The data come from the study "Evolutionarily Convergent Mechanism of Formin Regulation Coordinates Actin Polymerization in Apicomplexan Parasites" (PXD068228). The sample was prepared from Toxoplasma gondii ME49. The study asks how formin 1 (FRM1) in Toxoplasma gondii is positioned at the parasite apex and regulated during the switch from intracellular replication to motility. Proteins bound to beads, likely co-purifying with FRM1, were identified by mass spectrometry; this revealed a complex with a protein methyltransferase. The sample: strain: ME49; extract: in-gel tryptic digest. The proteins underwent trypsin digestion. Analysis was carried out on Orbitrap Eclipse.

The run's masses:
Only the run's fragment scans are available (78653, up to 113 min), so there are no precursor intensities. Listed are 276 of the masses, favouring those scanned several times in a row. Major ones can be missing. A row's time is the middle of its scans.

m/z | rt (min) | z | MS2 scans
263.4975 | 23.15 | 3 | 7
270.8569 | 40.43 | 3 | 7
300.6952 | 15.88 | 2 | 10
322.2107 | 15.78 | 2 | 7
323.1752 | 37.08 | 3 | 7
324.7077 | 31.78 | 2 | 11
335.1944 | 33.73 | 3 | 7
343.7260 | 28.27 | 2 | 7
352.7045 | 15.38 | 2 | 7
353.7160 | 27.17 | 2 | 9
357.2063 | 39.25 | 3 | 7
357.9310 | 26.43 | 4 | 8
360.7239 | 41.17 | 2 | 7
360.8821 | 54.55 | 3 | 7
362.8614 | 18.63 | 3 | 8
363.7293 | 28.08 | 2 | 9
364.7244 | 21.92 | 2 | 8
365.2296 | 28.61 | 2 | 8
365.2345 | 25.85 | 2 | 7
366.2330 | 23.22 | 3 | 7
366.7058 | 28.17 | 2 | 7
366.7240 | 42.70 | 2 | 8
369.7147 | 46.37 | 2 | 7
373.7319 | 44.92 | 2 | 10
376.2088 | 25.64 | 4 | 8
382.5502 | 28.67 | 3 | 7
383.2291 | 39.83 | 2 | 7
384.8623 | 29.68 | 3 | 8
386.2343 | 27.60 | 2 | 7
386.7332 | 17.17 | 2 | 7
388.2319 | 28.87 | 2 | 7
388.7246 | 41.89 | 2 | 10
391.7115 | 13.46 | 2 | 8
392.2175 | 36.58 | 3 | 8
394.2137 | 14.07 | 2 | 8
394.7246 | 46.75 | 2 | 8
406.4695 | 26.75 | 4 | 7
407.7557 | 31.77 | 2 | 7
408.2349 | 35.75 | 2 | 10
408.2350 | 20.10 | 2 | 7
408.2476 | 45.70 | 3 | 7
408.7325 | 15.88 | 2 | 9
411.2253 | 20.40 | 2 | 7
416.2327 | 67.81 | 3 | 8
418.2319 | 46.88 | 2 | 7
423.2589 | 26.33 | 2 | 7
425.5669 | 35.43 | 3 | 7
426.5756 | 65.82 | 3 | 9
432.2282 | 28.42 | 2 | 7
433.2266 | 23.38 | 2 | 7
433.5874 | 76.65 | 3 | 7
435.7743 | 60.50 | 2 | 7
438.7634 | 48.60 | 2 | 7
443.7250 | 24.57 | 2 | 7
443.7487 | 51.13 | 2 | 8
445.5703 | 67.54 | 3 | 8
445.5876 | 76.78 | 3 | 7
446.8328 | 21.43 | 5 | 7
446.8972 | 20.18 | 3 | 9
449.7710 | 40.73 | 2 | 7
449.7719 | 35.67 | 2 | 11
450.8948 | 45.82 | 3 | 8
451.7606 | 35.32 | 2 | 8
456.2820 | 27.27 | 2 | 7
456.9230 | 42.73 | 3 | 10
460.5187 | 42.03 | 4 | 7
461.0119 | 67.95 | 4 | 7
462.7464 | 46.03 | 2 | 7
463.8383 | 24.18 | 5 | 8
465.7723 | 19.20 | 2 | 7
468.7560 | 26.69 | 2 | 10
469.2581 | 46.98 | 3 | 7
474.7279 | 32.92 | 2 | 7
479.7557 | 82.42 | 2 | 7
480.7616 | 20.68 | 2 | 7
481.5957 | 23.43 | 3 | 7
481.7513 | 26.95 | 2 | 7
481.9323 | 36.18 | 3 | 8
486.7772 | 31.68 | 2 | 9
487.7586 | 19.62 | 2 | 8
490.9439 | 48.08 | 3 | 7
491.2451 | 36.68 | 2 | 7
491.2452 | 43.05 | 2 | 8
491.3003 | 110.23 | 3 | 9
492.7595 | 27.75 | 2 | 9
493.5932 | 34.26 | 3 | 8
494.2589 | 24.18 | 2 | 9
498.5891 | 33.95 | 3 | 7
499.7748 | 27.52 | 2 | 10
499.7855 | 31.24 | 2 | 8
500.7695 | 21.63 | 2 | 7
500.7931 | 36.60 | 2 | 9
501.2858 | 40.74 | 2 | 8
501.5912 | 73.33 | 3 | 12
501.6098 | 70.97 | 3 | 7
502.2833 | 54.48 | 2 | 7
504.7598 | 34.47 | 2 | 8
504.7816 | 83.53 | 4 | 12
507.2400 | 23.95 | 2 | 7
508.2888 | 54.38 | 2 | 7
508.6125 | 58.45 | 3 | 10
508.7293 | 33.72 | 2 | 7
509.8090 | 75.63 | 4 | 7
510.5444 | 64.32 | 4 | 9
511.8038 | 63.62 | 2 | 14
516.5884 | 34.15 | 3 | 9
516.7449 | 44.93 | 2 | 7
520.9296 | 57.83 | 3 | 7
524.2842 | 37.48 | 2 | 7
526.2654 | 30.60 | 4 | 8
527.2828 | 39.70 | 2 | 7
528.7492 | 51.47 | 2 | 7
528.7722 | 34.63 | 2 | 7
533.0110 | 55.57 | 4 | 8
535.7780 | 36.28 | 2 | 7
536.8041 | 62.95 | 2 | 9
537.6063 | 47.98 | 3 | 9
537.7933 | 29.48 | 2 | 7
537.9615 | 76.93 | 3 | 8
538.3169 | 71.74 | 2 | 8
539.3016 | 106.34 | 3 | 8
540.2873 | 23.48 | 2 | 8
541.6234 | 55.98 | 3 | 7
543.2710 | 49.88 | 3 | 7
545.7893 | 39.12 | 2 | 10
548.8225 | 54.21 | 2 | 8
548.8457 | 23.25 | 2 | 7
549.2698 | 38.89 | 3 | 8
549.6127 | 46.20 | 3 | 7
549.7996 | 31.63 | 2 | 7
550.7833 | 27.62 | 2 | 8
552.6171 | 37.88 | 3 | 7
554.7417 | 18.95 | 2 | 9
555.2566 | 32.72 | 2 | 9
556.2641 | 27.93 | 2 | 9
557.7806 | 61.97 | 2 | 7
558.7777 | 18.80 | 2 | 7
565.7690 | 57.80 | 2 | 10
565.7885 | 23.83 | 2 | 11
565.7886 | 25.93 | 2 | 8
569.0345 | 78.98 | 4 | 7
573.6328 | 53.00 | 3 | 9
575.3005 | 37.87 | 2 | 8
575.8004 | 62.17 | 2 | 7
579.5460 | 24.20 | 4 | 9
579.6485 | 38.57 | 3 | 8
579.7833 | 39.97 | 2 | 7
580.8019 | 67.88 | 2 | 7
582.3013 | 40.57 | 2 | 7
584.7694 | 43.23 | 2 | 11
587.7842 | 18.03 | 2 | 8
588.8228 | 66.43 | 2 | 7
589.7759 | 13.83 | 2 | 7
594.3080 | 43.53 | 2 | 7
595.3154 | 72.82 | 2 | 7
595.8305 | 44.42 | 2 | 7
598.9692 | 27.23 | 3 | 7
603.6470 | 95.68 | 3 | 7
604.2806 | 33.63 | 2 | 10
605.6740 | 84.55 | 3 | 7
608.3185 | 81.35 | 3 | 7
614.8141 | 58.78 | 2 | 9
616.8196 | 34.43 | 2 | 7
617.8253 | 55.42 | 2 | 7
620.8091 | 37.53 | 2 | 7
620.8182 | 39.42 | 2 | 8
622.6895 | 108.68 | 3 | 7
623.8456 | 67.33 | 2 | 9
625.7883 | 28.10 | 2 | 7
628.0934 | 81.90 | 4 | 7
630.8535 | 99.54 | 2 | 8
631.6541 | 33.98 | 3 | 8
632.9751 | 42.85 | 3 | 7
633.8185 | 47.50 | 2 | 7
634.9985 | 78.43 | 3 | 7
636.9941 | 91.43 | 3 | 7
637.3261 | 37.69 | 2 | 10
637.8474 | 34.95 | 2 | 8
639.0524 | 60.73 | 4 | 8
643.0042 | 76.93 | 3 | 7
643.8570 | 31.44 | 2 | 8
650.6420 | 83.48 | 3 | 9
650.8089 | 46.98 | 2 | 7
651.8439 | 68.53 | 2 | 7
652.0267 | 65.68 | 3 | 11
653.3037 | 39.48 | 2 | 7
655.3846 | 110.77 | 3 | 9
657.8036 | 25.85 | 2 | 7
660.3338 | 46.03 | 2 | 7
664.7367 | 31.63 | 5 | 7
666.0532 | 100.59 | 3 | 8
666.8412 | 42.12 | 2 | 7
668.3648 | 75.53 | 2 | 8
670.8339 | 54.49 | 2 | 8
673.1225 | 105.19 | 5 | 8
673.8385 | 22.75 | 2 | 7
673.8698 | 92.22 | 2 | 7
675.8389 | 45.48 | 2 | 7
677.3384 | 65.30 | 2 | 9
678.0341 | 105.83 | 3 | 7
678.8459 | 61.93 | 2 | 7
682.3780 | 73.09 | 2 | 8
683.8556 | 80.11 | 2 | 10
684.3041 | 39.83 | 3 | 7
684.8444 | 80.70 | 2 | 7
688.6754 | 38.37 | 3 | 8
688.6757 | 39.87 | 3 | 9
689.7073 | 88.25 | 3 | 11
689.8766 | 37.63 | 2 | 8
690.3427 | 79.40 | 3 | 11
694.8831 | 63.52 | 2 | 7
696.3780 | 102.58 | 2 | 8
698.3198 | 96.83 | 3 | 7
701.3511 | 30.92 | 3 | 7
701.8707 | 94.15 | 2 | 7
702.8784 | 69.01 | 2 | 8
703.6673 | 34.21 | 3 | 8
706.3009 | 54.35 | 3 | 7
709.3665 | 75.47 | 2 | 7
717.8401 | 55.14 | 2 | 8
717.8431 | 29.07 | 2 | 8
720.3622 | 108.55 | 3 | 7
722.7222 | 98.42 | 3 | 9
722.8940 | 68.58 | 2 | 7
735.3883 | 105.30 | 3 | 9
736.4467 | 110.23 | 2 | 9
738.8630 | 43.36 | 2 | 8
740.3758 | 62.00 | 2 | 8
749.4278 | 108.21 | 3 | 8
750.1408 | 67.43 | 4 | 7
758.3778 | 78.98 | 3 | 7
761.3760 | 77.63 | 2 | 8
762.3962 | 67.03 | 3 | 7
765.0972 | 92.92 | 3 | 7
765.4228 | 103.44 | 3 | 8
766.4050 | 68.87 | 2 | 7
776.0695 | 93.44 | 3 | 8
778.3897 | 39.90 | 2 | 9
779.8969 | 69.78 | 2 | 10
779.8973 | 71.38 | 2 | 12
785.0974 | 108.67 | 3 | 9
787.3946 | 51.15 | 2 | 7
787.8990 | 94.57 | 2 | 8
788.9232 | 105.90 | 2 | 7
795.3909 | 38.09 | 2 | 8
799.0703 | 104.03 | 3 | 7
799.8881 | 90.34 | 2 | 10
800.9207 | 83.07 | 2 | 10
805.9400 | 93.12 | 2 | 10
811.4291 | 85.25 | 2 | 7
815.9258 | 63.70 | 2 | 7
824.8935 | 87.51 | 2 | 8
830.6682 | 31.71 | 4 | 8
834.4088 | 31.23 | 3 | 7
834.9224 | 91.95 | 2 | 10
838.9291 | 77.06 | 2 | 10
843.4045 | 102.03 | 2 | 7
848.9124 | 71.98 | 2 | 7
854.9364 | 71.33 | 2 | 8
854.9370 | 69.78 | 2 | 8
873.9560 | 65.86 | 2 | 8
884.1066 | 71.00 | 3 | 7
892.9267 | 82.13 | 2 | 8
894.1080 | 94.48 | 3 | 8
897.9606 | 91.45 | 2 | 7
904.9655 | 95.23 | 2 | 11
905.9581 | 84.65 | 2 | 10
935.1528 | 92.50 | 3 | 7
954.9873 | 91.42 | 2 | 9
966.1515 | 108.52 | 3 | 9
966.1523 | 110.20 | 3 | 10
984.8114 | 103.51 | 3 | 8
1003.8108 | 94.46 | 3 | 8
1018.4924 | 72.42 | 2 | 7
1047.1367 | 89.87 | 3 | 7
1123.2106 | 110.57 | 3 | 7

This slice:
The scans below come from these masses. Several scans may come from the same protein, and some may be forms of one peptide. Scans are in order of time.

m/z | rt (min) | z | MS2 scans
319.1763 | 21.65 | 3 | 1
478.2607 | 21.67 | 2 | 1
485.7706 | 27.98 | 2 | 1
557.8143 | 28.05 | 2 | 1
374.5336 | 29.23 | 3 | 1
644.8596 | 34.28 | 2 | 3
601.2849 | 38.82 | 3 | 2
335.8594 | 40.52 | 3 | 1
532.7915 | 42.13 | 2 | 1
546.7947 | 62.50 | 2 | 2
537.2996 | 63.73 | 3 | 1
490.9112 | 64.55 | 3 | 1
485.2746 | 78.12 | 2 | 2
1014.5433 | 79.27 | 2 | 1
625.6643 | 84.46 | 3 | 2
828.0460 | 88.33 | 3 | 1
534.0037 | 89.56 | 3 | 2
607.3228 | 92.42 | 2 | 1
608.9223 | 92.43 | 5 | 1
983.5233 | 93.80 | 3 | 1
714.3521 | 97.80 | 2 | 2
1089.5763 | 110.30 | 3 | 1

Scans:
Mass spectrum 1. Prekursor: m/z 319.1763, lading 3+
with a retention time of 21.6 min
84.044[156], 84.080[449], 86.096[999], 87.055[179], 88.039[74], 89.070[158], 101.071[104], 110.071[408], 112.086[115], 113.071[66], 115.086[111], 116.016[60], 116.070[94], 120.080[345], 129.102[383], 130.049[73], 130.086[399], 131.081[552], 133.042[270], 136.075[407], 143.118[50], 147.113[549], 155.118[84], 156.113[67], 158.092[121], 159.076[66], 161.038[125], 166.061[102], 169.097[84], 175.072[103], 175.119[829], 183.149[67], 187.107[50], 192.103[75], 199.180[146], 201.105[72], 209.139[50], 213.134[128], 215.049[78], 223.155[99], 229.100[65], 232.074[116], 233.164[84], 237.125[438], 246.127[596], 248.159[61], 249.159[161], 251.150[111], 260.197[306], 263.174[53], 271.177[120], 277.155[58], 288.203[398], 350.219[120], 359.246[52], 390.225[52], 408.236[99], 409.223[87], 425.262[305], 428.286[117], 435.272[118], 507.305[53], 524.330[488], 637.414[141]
Rank 1: SAC[Carbamidomethyl]IVHLR, 99%
Source protein: Bacterial alpha-2-macroglobulin MG10 domain-containing protein (TGME49_215910, A0A125YHY7)
Peaks accounted for: L/I immonium = 86.096; y1 = 175.119; a2 = 131.081; y4 = 524.330; H immonium = 110.071; y2 = 288.203; y3 = 425.262; C(cam) immonium = 133.042; y5 = 637.414; y3^2 = 213.134; y1-17 = 158.092; int(IVH) = 350.219; y2-17 = 271.177; R-17 immonium = 112.086; y3-17 = 408.236; b2 = 159.076; y4-17 = 507.305

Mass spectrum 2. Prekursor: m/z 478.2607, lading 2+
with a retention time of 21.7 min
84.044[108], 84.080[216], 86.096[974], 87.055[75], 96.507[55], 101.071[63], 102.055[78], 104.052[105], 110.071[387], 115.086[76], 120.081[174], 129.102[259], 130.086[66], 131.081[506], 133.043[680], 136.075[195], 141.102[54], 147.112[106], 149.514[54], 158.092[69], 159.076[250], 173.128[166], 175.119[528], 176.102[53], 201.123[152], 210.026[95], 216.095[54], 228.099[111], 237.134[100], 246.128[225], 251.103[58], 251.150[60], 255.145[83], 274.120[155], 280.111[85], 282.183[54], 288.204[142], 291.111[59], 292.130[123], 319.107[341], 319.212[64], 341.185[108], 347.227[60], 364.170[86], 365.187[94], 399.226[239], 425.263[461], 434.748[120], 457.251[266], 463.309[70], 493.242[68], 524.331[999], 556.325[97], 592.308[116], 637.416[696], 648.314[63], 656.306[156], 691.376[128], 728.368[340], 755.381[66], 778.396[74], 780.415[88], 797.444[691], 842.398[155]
The same neutral mass as scan 1, in a different charge state and at about the same time. Shared peaks include scan 1's b2, y1, y2, y3, y4 and y5.
Rank 1: SAC[Carbamidomethyl]IVHLR, 99%
Source protein: Bacterial alpha-2-macroglobulin MG10 domain-containing protein (TGME49_215910, A0A125YHY7)
Peaks accounted for: y4 = 524.331; L/I immonium = 86.096; y5 = 637.416; y6 = 797.444; C(cam) immonium = 133.043; y1 = 175.119; a2 = 131.081; y3 = 425.263; H immonium = 110.071; b3 = 319.107; b2 = 159.076; y6^2 = 399.226; int(C[Carbamidomethyl]I-28) = 246.128; int(C[Carbamidomethyl]I) = 274.120; y2 = 288.204; y7^2 = 434.748; int(VH) = 237.134; y6-17 = 780.415; y1-17 = 158.092; y5^2 = 319.212; int(HL) = 251.150; a3 = 291.111

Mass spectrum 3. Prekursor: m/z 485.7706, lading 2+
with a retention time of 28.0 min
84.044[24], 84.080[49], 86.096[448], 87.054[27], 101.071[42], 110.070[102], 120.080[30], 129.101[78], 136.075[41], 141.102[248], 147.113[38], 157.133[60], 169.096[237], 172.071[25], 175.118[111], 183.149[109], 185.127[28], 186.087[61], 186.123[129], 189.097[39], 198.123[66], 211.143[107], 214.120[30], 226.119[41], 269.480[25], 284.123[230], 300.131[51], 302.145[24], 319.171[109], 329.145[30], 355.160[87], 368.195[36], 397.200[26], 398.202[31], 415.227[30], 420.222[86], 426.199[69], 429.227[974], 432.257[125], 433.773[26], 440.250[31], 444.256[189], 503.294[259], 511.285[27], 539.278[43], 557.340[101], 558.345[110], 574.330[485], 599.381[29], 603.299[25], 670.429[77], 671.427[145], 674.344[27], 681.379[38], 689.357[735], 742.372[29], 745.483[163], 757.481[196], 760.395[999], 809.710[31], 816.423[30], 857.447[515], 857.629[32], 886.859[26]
Rank 1: IPADAALGSR, 99%
Source protein: Bacterial alpha-2-macroglobulin MG10 domain-containing protein (TGME49_215910, A0A125YHY7)
Peaks accounted for: y8 = 760.395; y9^2 = 429.227; y7 = 689.357; y9 = 857.447; y6 = 574.330; L/I immonium = 86.096; y5 = 503.294; int(PA-28) = 141.102; int(PA) = 169.096; int(PAD) = 284.123; y4 = 432.257; y1 = 175.118; a2 = 183.149; y3 = 319.171; b2 = 211.143; int(PADA) = 355.160; y9-18^2 = 420.222; int(PADAA) = 426.199; int(AL-28) = 157.133; b6 = 539.278; int(ADAA) = 329.145; y4-17 = 415.227; int(AL) = 185.127; a6 = 511.285; y3-17 = 302.145

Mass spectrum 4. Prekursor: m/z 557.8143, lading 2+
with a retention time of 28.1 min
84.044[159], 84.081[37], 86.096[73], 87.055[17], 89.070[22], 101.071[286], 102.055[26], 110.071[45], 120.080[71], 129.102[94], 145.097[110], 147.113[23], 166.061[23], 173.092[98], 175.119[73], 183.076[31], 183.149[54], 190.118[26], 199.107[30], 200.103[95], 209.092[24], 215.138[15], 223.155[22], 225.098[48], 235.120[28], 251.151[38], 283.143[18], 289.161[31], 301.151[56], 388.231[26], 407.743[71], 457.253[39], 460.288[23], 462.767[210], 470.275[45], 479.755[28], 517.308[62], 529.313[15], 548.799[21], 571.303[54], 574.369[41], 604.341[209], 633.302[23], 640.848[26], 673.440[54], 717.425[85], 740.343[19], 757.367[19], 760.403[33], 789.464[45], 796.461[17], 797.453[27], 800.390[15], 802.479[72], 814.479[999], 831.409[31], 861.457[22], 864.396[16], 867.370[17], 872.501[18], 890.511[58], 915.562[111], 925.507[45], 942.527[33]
Rank 1: TAQPISGATIR, 99%
Source protein: Bacterial alpha-2-macroglobulin MG10 domain-containing protein (TGME49_215910, A0A125YHY7)
Peaks accounted for: y8 = 814.479; Q immonium = 101.071; y9-18^2 = 462.767; y6 = 604.341; Q-17 immonium = 84.044; a2 = 145.097; b2 = 173.092; y7 = 717.425; y1 = 175.119; L/I immonium = 86.096; y8^2 = 407.743; y5 = 517.308; b3 = 301.151; y9-17 = 925.507; y8-17 = 797.453; y4 = 460.288; b3-18 = 283.143; y8-18 = 796.461; int(TI) = 215.138
Likely also present: AQLEVASLKR, 2+, precursor 557.83. Ions: b2 = 200.103; y5 = 574.369; y6 = 673.440; y7 = 802.479; y8 = 915.562

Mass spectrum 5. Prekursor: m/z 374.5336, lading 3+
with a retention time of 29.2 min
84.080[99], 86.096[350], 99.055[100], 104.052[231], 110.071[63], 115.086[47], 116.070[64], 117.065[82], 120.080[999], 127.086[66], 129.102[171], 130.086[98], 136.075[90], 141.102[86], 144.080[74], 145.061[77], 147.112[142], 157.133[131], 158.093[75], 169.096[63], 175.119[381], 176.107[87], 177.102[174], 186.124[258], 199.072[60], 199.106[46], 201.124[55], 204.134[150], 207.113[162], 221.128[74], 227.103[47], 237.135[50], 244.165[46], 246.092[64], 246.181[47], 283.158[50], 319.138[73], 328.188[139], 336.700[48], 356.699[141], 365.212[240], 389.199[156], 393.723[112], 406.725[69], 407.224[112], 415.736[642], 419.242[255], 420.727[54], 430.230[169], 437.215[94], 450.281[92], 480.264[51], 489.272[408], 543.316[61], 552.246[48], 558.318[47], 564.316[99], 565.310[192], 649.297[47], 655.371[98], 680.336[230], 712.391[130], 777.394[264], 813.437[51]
Rank 1: GSFTGPRPFR, 99%
Source protein: Bacterial alpha-2-macroglobulin MG10 domain-containing protein (TGME49_215910, A0A125YHY7)
Peaks accounted for: F immonium = 120.080; y7^2 = 415.736; y8^2 = 489.272; y1 = 175.119; y3 = 419.242; y6^2 = 365.212; y6-17^2 = 356.699; y5-17^2 = 328.188; y6-17 = 712.391; y7-17^2 = 407.224; y5-17 = 655.371; a2 = 117.065; b2 = 145.061; y1-17 = 158.093; y7-18^2 = 406.725; y8-18^2 = 480.264; y7-17 = 813.437; y5^2 = 336.700; y4-17 = 558.318
Likely also present: MNVPDDRFK, 3+, precursor 374.52. Ions: y1 = 147.112; b2 = 246.092; y3 = 450.281; y4 = 565.310; y5 = 680.336; y6 = 777.394

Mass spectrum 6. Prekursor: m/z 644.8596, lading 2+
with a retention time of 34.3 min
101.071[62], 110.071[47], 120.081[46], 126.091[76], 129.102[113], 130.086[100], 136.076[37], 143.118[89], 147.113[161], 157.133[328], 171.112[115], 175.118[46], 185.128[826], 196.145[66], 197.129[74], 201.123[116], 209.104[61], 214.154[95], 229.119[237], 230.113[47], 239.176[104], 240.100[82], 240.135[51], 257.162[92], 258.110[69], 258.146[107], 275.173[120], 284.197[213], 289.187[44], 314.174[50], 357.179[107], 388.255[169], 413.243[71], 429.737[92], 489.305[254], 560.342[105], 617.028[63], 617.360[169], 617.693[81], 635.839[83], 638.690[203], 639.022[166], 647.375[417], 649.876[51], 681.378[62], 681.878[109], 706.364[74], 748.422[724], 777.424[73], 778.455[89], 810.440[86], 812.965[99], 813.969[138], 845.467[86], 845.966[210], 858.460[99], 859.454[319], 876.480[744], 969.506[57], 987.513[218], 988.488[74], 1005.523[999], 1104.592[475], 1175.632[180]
Rank 1: LAVEQTSATLQK, 99%
Source protein: Bacterial alpha-2-macroglobulin MG10 domain-containing protein (TGME49_215910, A0A125YHY7)
Peaks accounted for: y9 = 1005.523; b2 = 185.128; y8 = 876.480; y7 = 748.422; y10 = 1104.592; y6 = 647.375; a2 = 157.133; y8-17 = 859.454; y4 = 489.305; int(VE) = 229.119; y9-18 = 987.513; b3 = 284.197; y11 = 1175.632; y3 = 388.255; y1 = 147.113; y2 = 275.173; int(VE-28) = 201.123; int(AV) = 171.112; y1-18 = 129.102; y2-17 = 258.146; int(VEQ) = 357.179; y5 = 560.342; y1-17 = 130.086; y2-18 = 257.162; y8-18^2 = 429.737; int(AV-28) = 143.118; int(EQ-18) = 240.100; y9-17 = 988.488; b4 = 413.243; int(EQ) = 258.110; Q immonium = 101.071; int(QT) = 230.113

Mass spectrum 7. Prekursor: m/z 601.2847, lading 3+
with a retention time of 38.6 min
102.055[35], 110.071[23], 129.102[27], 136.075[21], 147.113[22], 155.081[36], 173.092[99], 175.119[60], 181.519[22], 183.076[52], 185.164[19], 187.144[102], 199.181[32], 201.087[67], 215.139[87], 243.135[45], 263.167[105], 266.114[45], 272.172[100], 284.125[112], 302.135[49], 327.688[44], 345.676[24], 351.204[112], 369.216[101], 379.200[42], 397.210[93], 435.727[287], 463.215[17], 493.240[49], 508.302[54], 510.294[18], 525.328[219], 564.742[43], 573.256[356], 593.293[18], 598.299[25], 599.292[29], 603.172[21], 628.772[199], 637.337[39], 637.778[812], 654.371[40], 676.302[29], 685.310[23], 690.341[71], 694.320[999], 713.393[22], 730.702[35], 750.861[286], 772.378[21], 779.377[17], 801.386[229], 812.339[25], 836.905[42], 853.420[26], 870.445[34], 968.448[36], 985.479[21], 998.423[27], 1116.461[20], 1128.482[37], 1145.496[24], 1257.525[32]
Rank 1: EATLLEC[Carbamidomethyl]DSEEPRPR, 99%
Source protein: Bacterial alpha-2-macroglobulin MG10 domain-containing protein (TGME49_215910, A0A125YHY7)
Peaks accounted for: y11^2 = 694.320; y10^2 = 637.778; y9^2 = 573.256; y7^2 = 435.727; y12^2 = 750.861; y13^2 = 801.386; y4 = 525.328; y10-18^2 = 628.772; b3-18 = 284.125; y4^2 = 263.167; int(TL-28) = 187.144; y2 = 272.172; a2 = 173.092; b4-18 = 397.210; int(TL) = 215.139; b2 = 201.087; y1 = 175.119; y4-17 = 508.302; b2-18 = 183.076; y8^2 = 493.240; b3 = 302.135; int(LE) = 243.135; y5^2 = 327.688; y9-17^2 = 564.742; y14^2 = 836.905; y5 = 654.371; y9-17 = 1128.482; y8-17 = 968.448; a1 = 102.055; y7 = 870.445; y10-17 = 1257.525; y7-17 = 853.420; y9 = 1145.496; y11-18^2 = 685.310; y8 = 985.479; b5-18 = 510.294

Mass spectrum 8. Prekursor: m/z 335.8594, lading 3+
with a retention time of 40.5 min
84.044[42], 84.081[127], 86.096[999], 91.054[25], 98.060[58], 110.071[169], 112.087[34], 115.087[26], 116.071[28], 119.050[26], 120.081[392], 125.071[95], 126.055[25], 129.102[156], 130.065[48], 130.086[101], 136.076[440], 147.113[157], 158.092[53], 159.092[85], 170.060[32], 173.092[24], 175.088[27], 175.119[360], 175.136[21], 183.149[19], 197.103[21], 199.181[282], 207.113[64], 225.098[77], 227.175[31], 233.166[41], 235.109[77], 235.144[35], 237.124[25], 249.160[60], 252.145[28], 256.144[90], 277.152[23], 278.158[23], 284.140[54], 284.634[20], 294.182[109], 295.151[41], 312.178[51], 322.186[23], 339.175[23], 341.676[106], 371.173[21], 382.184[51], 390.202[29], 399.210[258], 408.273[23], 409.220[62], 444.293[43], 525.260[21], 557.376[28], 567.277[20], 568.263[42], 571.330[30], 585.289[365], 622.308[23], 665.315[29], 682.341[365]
Rank 1: LLPPWSHR, 99%
Source protein: Bacterial alpha-2-macroglobulin MG10 domain-containing protein (TGME49_215910, A0A125YHY7)
Peaks accounted for: L/I immonium = 86.096; y4 = 585.289; y5 = 682.341; y1 = 175.119; a2 = 199.181; y3 = 399.210; H immonium = 110.071; y5^2 = 341.676; W immonium = 159.092; int(SH) = 225.098; y4-18^2 = 284.140; y1-17 = 158.092; y3-17 = 382.184; y2 = 312.178; y4-17 = 568.263; y2-17 = 295.151; R-17 immonium = 112.087; b2 = 227.175; y5-17 = 665.315; y6^2 = 390.202; int(PWS) = 371.173; int(SH-28) = 197.103; y4-18 = 567.277; y4-17^2 = 284.634

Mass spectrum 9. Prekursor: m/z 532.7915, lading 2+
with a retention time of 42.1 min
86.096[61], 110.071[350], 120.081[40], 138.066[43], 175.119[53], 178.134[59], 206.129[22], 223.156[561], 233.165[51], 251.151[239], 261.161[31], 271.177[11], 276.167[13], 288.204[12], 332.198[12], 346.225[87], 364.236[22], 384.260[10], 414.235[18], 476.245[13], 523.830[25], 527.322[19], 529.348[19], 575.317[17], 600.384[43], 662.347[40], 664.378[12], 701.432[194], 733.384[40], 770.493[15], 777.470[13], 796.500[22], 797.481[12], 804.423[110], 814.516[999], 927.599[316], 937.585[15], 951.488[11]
Rank 1: LFAASVAETR, 90%
Source protein: Bacterial alpha-2-macroglobulin MG10 domain-containing protein (TGME49_215910, A0A125YHY7)
Peaks accounted for: y8 = 804.423; L/I immonium = 86.096; y1 = 175.119; a2 = 233.165; y7 = 733.384; y6 = 662.347; F immonium = 120.081; b2 = 261.161; y5 = 575.317; y2 = 276.167; y4 = 476.245; b3 = 332.198; y9 = 951.488
Likely also present: HLLTAQLIR, 2+, precursor 532.83. Ions: b2 = 251.151; y2 = 288.204; b3 = 364.236; y4 = 529.348; y5 = 600.384; b6 = 664.378; y6 = 701.432; y7 = 814.516; y8 = 927.599

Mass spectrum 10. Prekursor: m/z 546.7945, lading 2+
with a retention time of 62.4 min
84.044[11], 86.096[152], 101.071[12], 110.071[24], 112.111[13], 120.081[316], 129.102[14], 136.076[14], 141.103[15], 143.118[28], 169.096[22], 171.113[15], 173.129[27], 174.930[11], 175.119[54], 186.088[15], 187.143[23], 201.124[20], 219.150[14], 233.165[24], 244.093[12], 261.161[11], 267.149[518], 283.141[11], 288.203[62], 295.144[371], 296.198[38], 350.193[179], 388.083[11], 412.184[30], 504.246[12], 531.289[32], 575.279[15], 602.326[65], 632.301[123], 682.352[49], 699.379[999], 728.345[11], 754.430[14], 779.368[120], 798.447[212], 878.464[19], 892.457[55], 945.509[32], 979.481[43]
Rank 1: FFVPANEIR, 99%
Source protein: Bacterial alpha-2-macroglobulin MG10 domain-containing protein (TGME49_215910, A0A125YHY7)
Peaks accounted for: y6 = 699.379; a2 = 267.149; b2 = 295.144; F immonium = 120.081; y7 = 798.447; y6^2 = 350.193; L/I immonium = 86.096; y5 = 602.326; y2 = 288.203; y1 = 175.119; y6-17 = 682.352; y8 = 945.509; y4 = 531.289; int(PANE) = 412.184; int(PA) = 169.096; int(AN) = 186.088; int(PA-28) = 141.103; int(NE) = 244.093; int(PAN) = 283.141; E-18 immonium = 84.044
Likely also present: LSLFGAAEER, 2+, precursor 546.79. Ions: b2 = 201.124; y5 = 575.279; y6 = 632.301; y7 = 779.368; y8 = 892.457; y9 = 979.481

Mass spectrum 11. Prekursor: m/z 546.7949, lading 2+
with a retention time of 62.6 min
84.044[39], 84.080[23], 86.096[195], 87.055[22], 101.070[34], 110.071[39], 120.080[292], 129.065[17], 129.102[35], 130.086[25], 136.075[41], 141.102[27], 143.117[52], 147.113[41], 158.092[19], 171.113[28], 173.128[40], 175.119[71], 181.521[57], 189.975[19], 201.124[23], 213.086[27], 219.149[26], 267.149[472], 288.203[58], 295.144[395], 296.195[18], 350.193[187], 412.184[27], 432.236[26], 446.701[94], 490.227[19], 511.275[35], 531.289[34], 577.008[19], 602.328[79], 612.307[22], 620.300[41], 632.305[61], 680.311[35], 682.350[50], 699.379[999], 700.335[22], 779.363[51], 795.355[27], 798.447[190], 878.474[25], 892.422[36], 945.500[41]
The same precursor as scan 10 and at about the same time. The peaks in common include scan 10's b2, y1, y2, y4, y5, y6, y6^2 and y7.
Rank 1: FFVPANEIR, 99%
Source protein: Bacterial alpha-2-macroglobulin MG10 domain-containing protein (TGME49_215910, A0A125YHY7)
Peaks accounted for: y6 = 699.379; a2 = 267.149; b2 = 295.144; F immonium = 120.080; L/I immonium = 86.096; y7 = 798.447; y6^2 = 350.193; y5 = 602.328; y1 = 175.119; y2 = 288.203; y6-17 = 682.350; E-18 immonium = 84.044; y4 = 531.289; int(PANE) = 412.184; N immonium = 87.055; y1-17 = 158.092

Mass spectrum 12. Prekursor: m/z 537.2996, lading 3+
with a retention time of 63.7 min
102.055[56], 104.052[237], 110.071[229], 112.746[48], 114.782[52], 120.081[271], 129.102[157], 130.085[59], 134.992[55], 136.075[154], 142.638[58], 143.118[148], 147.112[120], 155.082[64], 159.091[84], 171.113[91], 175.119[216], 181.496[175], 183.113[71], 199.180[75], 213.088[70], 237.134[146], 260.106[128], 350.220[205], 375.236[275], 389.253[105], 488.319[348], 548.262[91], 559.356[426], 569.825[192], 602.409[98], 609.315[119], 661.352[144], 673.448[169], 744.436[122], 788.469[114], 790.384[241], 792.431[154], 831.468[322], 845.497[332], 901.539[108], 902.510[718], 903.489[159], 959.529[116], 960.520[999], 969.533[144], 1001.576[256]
Rank 1: MQLVHVASGQALSLR, 99%
Source protein: Bacterial alpha-2-macroglobulin MG10 domain-containing protein (TGME49_215910, A0A125YHY7)
Peaks accounted for: y9 = 902.510; y5 = 559.356; y4 = 488.319; y8 = 831.468; y3 = 375.236; y10 = 1001.576; M immonium = 104.052; H immonium = 110.071; y1 = 175.119; int(LVH) = 350.220; y11^2 = 569.825; int(VA-28) = 143.118; int(VH) = 237.134; b2 = 260.106; y7 = 744.436; b5 = 609.315; int(VA) = 171.113

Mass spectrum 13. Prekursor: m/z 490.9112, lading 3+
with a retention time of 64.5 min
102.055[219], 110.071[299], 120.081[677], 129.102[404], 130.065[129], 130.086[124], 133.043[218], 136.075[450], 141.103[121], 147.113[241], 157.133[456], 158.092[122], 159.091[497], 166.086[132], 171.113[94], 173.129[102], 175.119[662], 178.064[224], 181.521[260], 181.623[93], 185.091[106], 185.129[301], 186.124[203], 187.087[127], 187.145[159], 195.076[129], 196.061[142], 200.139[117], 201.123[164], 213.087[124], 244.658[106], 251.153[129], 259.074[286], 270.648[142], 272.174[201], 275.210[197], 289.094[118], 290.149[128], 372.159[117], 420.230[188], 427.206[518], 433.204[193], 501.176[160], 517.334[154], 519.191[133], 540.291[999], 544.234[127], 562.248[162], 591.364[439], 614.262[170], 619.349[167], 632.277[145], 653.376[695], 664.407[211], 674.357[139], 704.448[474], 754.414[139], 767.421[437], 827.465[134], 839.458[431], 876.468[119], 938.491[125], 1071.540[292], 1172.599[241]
Rank 1: C[Carbamidomethyl]QETLWILHDR, 99%
Source protein: Bacterial alpha-2-macroglobulin MG10 domain-containing protein (TGME49_215910, A0A125YHY7)
Peaks accounted for: y4 = 540.291; y5 = 653.376; y1 = 175.119; y3 = 427.206; W immonium = 159.091; y6 = 839.458; H immonium = 110.071; E immonium = 102.055; a1 = 133.043; y6^2 = 420.230; b5-18 = 614.262; b4-18 = 501.176; b5 = 632.277; y4^2 = 270.648; b4 = 519.191; y2 = 290.149; y1-17 = 158.092; b2 = 289.094

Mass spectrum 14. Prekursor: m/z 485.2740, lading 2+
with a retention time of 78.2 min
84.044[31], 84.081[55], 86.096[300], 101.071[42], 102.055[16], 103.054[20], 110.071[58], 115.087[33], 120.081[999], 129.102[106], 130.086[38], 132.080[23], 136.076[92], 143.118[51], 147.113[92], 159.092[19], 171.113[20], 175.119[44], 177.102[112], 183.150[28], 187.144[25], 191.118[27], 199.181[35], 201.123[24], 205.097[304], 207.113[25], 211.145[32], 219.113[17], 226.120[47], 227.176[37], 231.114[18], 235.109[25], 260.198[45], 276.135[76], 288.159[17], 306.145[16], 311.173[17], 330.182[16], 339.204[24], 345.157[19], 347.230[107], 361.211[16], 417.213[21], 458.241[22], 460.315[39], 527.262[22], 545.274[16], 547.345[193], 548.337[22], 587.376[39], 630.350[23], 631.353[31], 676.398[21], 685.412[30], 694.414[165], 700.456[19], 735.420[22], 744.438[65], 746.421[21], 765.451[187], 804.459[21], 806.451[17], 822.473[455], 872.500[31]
Rank 1: FGAFSLSLK, 99%
Source protein: Bacterial alpha-2-macroglobulin MG10 domain-containing protein (TGME49_215910, A0A125YHY7)
Peaks accounted for: F immonium = 120.081; y8 = 822.473; b2 = 205.097; L/I immonium = 86.096; y5 = 547.345; y7 = 765.451; y6 = 694.414; a2 = 177.102; y3 = 347.230; y1-18 = 129.102; y1 = 147.113; b3 = 276.135; K-17 immonium = 84.081; y2 = 260.198; y4 = 460.315; y1-17 = 130.086; int(AF-28) = 191.118; int(FS) = 235.109; int(FS-28) = 207.113; int(SL) = 201.123; y6-18 = 676.398; y8-18 = 804.459; int(AF) = 219.113; int(AFS) = 306.145

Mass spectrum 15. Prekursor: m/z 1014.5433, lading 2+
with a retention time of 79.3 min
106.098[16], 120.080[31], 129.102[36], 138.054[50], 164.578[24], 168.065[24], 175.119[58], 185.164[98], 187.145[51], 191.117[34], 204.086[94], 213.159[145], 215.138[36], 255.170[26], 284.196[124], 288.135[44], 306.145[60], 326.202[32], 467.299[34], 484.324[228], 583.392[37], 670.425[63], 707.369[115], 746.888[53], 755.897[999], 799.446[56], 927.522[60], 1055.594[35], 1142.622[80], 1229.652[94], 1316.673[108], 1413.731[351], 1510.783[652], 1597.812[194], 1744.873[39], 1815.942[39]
Rank 1: LVAFSPPSSSQQESVPVLR, 99%
Source protein: Bacterial alpha-2-macroglobulin MG10 domain-containing protein (TGME49_215910, A0A125YHY7)
Peaks accounted for: y14^2 = 755.897; y14 = 1510.783; y13 = 1413.731; y4 = 484.324; y15 = 1597.812; b2 = 213.159; b3 = 284.196; y13^2 = 707.369; y12 = 1316.673; a2 = 185.164; y11 = 1229.652; y10 = 1142.622; y6 = 670.425; int(AFS) = 306.145; y8 = 927.522; y1 = 175.119; b8 = 799.446; y14-18^2 = 746.888; int(AFS-18) = 288.135; y17 = 1815.942; y16 = 1744.873; y5 = 583.392; y9 = 1055.594; y4-17 = 467.299; F immonium = 120.080

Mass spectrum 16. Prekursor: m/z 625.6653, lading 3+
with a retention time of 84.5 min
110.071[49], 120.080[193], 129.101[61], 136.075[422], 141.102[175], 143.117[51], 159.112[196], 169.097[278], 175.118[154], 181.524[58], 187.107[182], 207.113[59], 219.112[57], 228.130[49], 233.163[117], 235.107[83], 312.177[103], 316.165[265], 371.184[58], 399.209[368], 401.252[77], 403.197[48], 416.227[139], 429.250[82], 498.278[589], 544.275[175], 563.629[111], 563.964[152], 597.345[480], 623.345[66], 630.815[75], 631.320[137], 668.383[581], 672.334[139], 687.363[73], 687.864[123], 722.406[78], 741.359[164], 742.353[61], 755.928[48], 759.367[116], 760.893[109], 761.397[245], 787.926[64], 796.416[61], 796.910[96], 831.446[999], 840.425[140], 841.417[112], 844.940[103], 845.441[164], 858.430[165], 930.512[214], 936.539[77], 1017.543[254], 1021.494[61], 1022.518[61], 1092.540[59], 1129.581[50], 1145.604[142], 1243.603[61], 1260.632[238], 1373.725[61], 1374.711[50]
Rank 1: VSPAFIDQSVYAVVSHR, 99%
Source protein: Bacterial alpha-2-macroglobulin MG10 domain-containing protein (TGME49_215910, A0A125YHY7)
Peaks accounted for: y7 = 831.446; y4 = 498.278; y6 = 668.383; y5 = 597.345; Y immonium = 136.075; y3 = 399.209; b2-18 = 169.097; int(PAF) = 316.165; y9 = 1017.543; y11 = 1260.632; y8 = 930.512; a2 = 159.112; F immonium = 120.080; b2 = 187.107; int(PAFID) = 544.275; b8 = 858.430; y15^2+i = 845.441; y1 = 175.118; y15^3+i = 563.964; y10 = 1145.604; b8-18 = 840.425; int(PAFIDQ) = 672.334; y7^2 = 416.227; b8-17 = 841.417; y15^3 = 563.629; y13^2 = 760.893; y2 = 312.177; y15^2 = 844.940; int(YA) = 235.107; int(PAFI) = 429.250; y11^2 = 630.815; y12^2 = 687.363; y14^2 = 796.416; y12 = 1373.725; y11-17 = 1243.603; int(YA-28) = 207.113; int(AF) = 219.112; H immonium = 110.071; int(SPAF) = 403.197

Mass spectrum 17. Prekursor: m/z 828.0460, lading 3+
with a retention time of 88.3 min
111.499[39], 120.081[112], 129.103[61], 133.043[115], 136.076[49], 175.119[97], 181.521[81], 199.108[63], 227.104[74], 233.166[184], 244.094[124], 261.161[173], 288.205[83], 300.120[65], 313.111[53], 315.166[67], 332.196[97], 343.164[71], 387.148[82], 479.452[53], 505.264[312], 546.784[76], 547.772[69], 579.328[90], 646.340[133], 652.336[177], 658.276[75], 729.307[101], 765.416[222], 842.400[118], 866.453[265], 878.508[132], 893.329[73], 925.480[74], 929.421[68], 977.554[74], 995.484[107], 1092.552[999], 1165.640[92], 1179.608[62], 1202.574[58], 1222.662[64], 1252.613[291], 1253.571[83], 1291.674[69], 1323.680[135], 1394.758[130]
Rank 1: AGDVDEAALSETAC[Carbamidomethyl]PETWYQLR, 99%
Source protein: Bacterial alpha-2-macroglobulin MG10 domain-containing protein (TGME49_215910, A0A125YHY7)
Peaks accounted for: y8 = 1092.552; y6 = 866.453; y5 = 765.416; b3 = 244.094; b9 = 842.400; C(cam) immonium = 133.043; y7 = 995.484; b8 = 729.307; y1 = 175.119; y4 = 579.328; y2 = 288.205; y8^2 = 546.784; b7 = 658.276; int(PE) = 227.104; b4 = 343.164; b10 = 929.421; a4 = 315.166; int(PE-28) = 199.108; Y immonium = 136.076

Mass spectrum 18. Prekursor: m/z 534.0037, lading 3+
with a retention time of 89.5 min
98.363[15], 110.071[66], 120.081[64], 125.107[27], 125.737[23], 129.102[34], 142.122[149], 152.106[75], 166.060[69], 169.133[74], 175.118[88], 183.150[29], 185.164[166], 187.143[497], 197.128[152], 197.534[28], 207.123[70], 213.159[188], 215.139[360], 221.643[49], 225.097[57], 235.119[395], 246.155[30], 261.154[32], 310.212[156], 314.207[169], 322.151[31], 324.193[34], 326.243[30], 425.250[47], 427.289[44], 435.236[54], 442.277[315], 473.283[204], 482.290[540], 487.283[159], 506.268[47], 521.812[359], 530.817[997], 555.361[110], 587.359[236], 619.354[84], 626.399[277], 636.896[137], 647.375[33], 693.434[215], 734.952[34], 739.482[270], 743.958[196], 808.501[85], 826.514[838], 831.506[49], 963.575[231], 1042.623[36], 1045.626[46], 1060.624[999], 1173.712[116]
Rank 1: LTLVLPHSLALPVAR, 99%
Source protein: Bacterial alpha-2-macroglobulin MG10 domain-containing protein (TGME49_215910, A0A125YHY7)
Peaks accounted for: y10 = 1060.624; y10^2 = 530.817; y8 = 826.514; y9^2 = 482.290; a2 = 187.143; int(PH) = 235.119; b2 = 215.139; y10-18^2 = 521.812; y4 = 442.277; y6 = 626.399; y7 = 739.482; y11^2 = 587.359; y9 = 963.575; y13^2 = 693.434; y9-18^2 = 473.283; y14^2 = 743.958; int(LV) = 213.159; int(TLV) = 314.207; int(LV-28) = 185.164; b3-18 = 310.212; b2-18 = 197.128; y12^2 = 636.896; y11 = 1173.712; y5 = 555.361; y1 = 175.118; y8-18 = 808.501; int(PHSLAL) = 619.354; int(PH-28) = 207.123; H immonium = 110.071; int(HS) = 225.097; int(LPHS) = 435.236; y4^2 = 221.643; y4-17 = 425.250; int(PHSLA) = 506.268; b4 = 427.289; y10-18 = 1042.623; y14-18^2 = 734.952; int(PHS) = 322.151; int(LVL) = 326.243; y2 = 246.155

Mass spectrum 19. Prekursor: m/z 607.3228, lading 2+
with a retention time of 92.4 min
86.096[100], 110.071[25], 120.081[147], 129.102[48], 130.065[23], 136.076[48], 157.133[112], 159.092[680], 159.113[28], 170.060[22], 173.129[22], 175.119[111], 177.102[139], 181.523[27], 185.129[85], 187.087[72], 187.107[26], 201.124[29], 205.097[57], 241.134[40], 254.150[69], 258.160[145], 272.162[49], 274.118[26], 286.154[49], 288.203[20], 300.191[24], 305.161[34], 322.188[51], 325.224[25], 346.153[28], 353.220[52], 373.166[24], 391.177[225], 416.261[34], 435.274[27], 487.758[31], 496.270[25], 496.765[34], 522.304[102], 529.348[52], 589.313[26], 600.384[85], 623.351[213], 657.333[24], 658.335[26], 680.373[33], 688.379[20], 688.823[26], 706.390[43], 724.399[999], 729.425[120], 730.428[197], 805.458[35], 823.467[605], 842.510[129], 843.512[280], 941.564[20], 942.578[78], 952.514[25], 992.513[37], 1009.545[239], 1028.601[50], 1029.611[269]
Rank 1: GFWVTTSIFR, 99%
Source protein: Bacterial alpha-2-macroglobulin MG10 domain-containing protein (TGME49_215910, A0A125YHY7)
Peaks accounted for: y6 = 724.399; W immonium = 159.092; y7 = 823.467; y8 = 1009.545; b3 = 391.177; y5 = 623.351; F immonium = 120.081; int(WV-28) = 258.160; a2 = 177.102; y1 = 175.119; y4 = 522.304; L/I immonium = 86.096; b2-18 = 187.087; b2 = 205.097; y2 = 322.188; int(WV) = 286.154; y6-18 = 706.390; y8-17 = 992.513; y7-18 = 805.458; y2-17 = 305.161; y8-17^2 = 496.765; int(VT) = 201.124; y3 = 435.274; y8-18^2 = 496.270; b3-18 = 373.166; int(VT-28) = 173.129

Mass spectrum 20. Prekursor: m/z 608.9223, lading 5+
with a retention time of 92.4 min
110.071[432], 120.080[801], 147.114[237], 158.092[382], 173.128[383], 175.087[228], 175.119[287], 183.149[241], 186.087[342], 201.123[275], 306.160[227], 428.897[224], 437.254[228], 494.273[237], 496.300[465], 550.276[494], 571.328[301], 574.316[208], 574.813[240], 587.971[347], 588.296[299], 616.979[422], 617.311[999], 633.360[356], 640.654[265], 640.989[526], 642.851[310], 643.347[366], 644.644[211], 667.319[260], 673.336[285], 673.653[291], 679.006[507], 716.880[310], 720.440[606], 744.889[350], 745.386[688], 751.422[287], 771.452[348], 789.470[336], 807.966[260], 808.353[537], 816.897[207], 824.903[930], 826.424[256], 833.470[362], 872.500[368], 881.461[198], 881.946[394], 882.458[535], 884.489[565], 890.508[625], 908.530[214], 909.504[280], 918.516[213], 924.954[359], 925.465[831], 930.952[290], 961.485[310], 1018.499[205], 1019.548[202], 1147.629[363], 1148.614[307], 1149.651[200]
Rank 1: VSLHGLLSTVNASLC[Carbamidomethyl]GFHGAC[Carbamidomethyl]LLHHALR, 99%
Source protein: Bacterial alpha-2-macroglobulin MG10 domain-containing protein (TGME49_215910, A0A125YHY7)
Peaks accounted for: y14^2 = 824.903; F immonium = 120.080; y20^3 = 745.386; b9-18 = 890.508; b7 = 720.440; y17^3+i = 640.989; y14^3 = 550.276; y4 = 496.300; H immonium = 110.071; y16^3 = 616.979; int(SL-28) = 173.128; y1-17 = 158.092; y11^2+i = 643.347; y10 = 1147.629; y16^2 = 924.954; y5 = 633.360; y13^2 = 744.889; y15^3 = 587.971; int(NA) = 186.087; b8-18 = 789.470; y11^2 = 642.851; y1 = 175.119; int(SL) = 201.123; y17^3 = 640.654; y10^2+i = 574.813; b5 = 494.273; b4 = 437.254; y11^3 = 428.897; b9 = 908.530; y10^2 = 574.316; y8 = 1019.548

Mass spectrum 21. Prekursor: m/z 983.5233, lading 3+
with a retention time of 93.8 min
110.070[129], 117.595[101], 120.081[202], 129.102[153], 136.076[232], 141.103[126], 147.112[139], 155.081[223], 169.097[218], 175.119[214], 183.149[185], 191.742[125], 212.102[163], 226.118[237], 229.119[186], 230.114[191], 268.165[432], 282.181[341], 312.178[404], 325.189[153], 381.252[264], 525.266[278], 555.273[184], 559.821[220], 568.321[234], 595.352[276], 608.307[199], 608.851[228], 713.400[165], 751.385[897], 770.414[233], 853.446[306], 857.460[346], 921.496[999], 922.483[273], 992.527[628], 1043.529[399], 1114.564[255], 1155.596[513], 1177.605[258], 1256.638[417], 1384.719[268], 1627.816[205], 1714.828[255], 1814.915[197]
Rank 1: LPAVVDPASALTVSGSVQTYAGLPVQDHR, 99%
Source protein: Bacterial alpha-2-macroglobulin MG10 domain-containing protein (TGME49_215910, A0A125YHY7)
Peaks accounted for: b10 = 921.496; y6 = 751.385; y9 = 992.527; y10 = 1155.596; int(PAV) = 268.165; y11 = 1256.638; y2 = 312.178; b3 = 282.181; b6 = 595.352; y12 = 1384.719; b4 = 381.252; y23^2 = 1177.605; y16 = 1714.828; Y immonium = 136.076; int(PA) = 169.097; y1 = 175.119; y15 = 1627.816; int(QT) = 230.114; a2 = 183.149; y4 = 555.273; int(QT-18) = 212.102; int(PVQ) = 325.189; H immonium = 110.070; int(PA-28) = 141.103

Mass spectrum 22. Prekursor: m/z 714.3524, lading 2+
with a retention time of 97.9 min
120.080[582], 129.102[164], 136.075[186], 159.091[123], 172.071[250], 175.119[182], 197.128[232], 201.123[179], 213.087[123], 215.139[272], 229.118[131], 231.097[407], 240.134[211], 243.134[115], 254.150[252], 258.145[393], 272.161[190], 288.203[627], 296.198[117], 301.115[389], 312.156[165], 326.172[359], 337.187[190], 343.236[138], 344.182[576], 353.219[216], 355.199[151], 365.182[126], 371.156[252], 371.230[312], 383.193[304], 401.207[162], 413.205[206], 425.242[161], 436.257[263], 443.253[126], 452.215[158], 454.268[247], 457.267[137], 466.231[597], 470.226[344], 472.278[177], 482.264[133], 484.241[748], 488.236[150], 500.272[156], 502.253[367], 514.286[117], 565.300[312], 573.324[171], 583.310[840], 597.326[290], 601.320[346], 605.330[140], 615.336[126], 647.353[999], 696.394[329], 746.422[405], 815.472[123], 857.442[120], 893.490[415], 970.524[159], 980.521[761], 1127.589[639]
Rank 1: NGEFSFVPFDIR, 99%
Source protein: Bacterial alpha-2-macroglobulin MG10 domain-containing protein (TGME49_215910, A0A125YHY7)
Peaks accounted for: y5 = 647.353; y8 = 980.521; y9 = 1127.589; y2 = 288.203; F immonium = 120.080; y7 = 893.490; y6 = 746.422; b3 = 301.115; b2 = 172.071; y1 = 175.119

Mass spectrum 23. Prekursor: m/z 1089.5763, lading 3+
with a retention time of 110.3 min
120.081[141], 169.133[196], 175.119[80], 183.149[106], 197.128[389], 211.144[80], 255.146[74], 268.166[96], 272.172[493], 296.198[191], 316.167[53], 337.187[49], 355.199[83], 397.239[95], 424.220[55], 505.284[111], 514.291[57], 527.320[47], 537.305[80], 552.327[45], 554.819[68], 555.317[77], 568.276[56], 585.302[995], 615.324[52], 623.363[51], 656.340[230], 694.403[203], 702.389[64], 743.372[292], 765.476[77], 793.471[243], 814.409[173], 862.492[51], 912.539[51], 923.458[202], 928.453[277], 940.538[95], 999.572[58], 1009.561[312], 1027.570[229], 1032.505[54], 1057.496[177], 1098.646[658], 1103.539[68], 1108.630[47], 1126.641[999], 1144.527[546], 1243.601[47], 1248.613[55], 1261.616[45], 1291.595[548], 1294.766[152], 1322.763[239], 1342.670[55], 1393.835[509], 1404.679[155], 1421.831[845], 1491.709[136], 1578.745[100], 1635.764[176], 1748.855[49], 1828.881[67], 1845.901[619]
Rank 1: GRQPIAAVFSVPVVPLGSSLFSENASAPSEPR, 99%
Source protein: Bacterial alpha-2-macroglobulin MG10 domain-containing protein (TGME49_215910, A0A125YHY7)
Peaks accounted for: b11 = 1126.641; y5 = 585.302; b14 = 1421.831; a11 = 1098.646; y18 = 1845.901; y12 = 1291.595; y11 = 1144.527; a14 = 1393.835; y2 = 272.172; int(VP) = 197.128; b10-18 = 1009.561; y7 = 743.372; y9 = 928.453; b8 = 793.471; b13 = 1322.763; y6 = 656.340; b10 = 1027.570; b7 = 694.403; y18^2 = 923.458; int(VP-28) = 169.133; int(VPV) = 296.198; y10 = 1057.496; y16 = 1635.764; y8 = 814.409; y13 = 1404.679; a13 = 1294.766; F immonium = 120.081; y14 = 1491.709; b10-18^2 = 505.284; int(PI-28) = 183.149; y15 = 1578.745; int(PLG) = 268.166; b8^2 = 397.239; b9 = 940.538; int(PLGS) = 355.199; int(PI) = 211.144; y1 = 175.119; int(PLGSSL) = 555.317; a8 = 765.476; y2-17 = 255.146; b11-18^2 = 554.819; y18-17 = 1828.881; a10 = 999.572; b10^2 = 514.291; y5-17 = 568.276; a9 = 912.539; b6 = 623.363; y17 = 1748.855; b11-18 = 1108.630; b5 = 552.327

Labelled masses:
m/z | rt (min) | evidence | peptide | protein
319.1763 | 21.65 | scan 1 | SAC[Carbamidomethyl]IVHLR | Bacterial alpha-2-macroglobulin MG10 domain-containing protein (A0A125YHY7)
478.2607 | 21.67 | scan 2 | SAC[Carbamidomethyl]IVHLR | Bacterial alpha-2-macroglobulin MG10 domain-containing protein (A0A125YHY7)
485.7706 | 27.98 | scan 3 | IPADAALGSR | Bacterial alpha-2-macroglobulin MG10 domain-containing protein (A0A125YHY7)
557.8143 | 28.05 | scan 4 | TAQPISGATIR | Bacterial alpha-2-macroglobulin MG10 domain-containing protein (A0A125YHY7)
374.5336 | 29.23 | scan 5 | GSFTGPRPFR | Bacterial alpha-2-macroglobulin MG10 domain-containing protein (A0A125YHY7)
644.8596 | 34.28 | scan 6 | LAVEQTSATLQK | Bacterial alpha-2-macroglobulin MG10 domain-containing protein (A0A125YHY7)
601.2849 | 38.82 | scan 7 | EATLLEC[Carbamidomethyl]DSEEPRPR | Bacterial alpha-2-macroglobulin MG10 domain-containing protein (A0A125YHY7)
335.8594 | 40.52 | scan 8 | LLPPWSHR | Bacterial alpha-2-macroglobulin MG10 domain-containing protein (A0A125YHY7)
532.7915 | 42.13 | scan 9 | LFAASVAETR | Bacterial alpha-2-macroglobulin MG10 domain-containing protein (A0A125YHY7)
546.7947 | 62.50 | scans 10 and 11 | FFVPANEIR | Bacterial alpha-2-macroglobulin MG10 domain-containing protein (A0A125YHY7)
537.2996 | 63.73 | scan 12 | MQLVHVASGQALSLR | Bacterial alpha-2-macroglobulin MG10 domain-containing protein (A0A125YHY7)
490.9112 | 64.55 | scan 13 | C[Carbamidomethyl]QETLWILHDR | Bacterial alpha-2-macroglobulin MG10 domain-containing protein (A0A125YHY7)
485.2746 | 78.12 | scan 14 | FGAFSLSLK | Bacterial alpha-2-macroglobulin MG10 domain-containing protein (A0A125YHY7)
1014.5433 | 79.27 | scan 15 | LVAFSPPSSSQQESVPVLR | Bacterial alpha-2-macroglobulin MG10 domain-containing protein (A0A125YHY7)
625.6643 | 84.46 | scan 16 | VSPAFIDQSVYAVVSHR | Bacterial alpha-2-macroglobulin MG10 domain-containing protein (A0A125YHY7)
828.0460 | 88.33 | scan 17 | AGDVDEAALSETAC[Carbamidomethyl]PETWYQLR | Bacterial alpha-2-macroglobulin MG10 domain-containing protein (A0A125YHY7)
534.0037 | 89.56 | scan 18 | LTLVLPHSLALPVAR | Bacterial alpha-2-macroglobulin MG10 domain-containing protein (A0A125YHY7)
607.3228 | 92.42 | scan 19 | GFWVTTSIFR | Bacterial alpha-2-macroglobulin MG10 domain-containing protein (A0A125YHY7)
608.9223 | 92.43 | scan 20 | VSLHGLLSTVNASLC[Carbamidomethyl]GFHGAC[Carbamidomethyl]LLHHALR | Bacterial alpha-2-macroglobulin MG10 domain-containing protein (A0A125YHY7)
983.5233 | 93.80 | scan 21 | LPAVVDPASALTVSGSVQTYAGLPVQDHR | Bacterial alpha-2-macroglobulin MG10 domain-containing protein (A0A125YHY7)
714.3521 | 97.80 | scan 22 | NGEFSFVPFDIR | Bacterial alpha-2-macroglobulin MG10 domain-containing protein (A0A125YHY7)
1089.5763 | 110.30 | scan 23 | GRQPIAAVFSVPVVPLGSSLFSENASAPSEPR | Bacterial alpha-2-macroglobulin MG10 domain-containing protein (A0A125YHY7)

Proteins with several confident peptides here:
- Scans 1, 2, 3, 4, 5, 6, 7, 8, 9, 10, 11, 12, 13, 14, 15, 16, 17, 18, 19, 20, 21, 22 and 23: 21 peptides of Bacterial alpha-2-macroglobulin MG10 domain-containing protein (TGME49_215910, A0A125YHY7). These scans cover residues 67-117, 137-146, 217-224, 302-313, 424-440, 449-458, 474-488, 547-558, 567-581, 651-661, 734-741, 851-886, 985-993, 1009-1036, 1086-1104, 1114-1135 and 1168-1196 of its 3029 residues.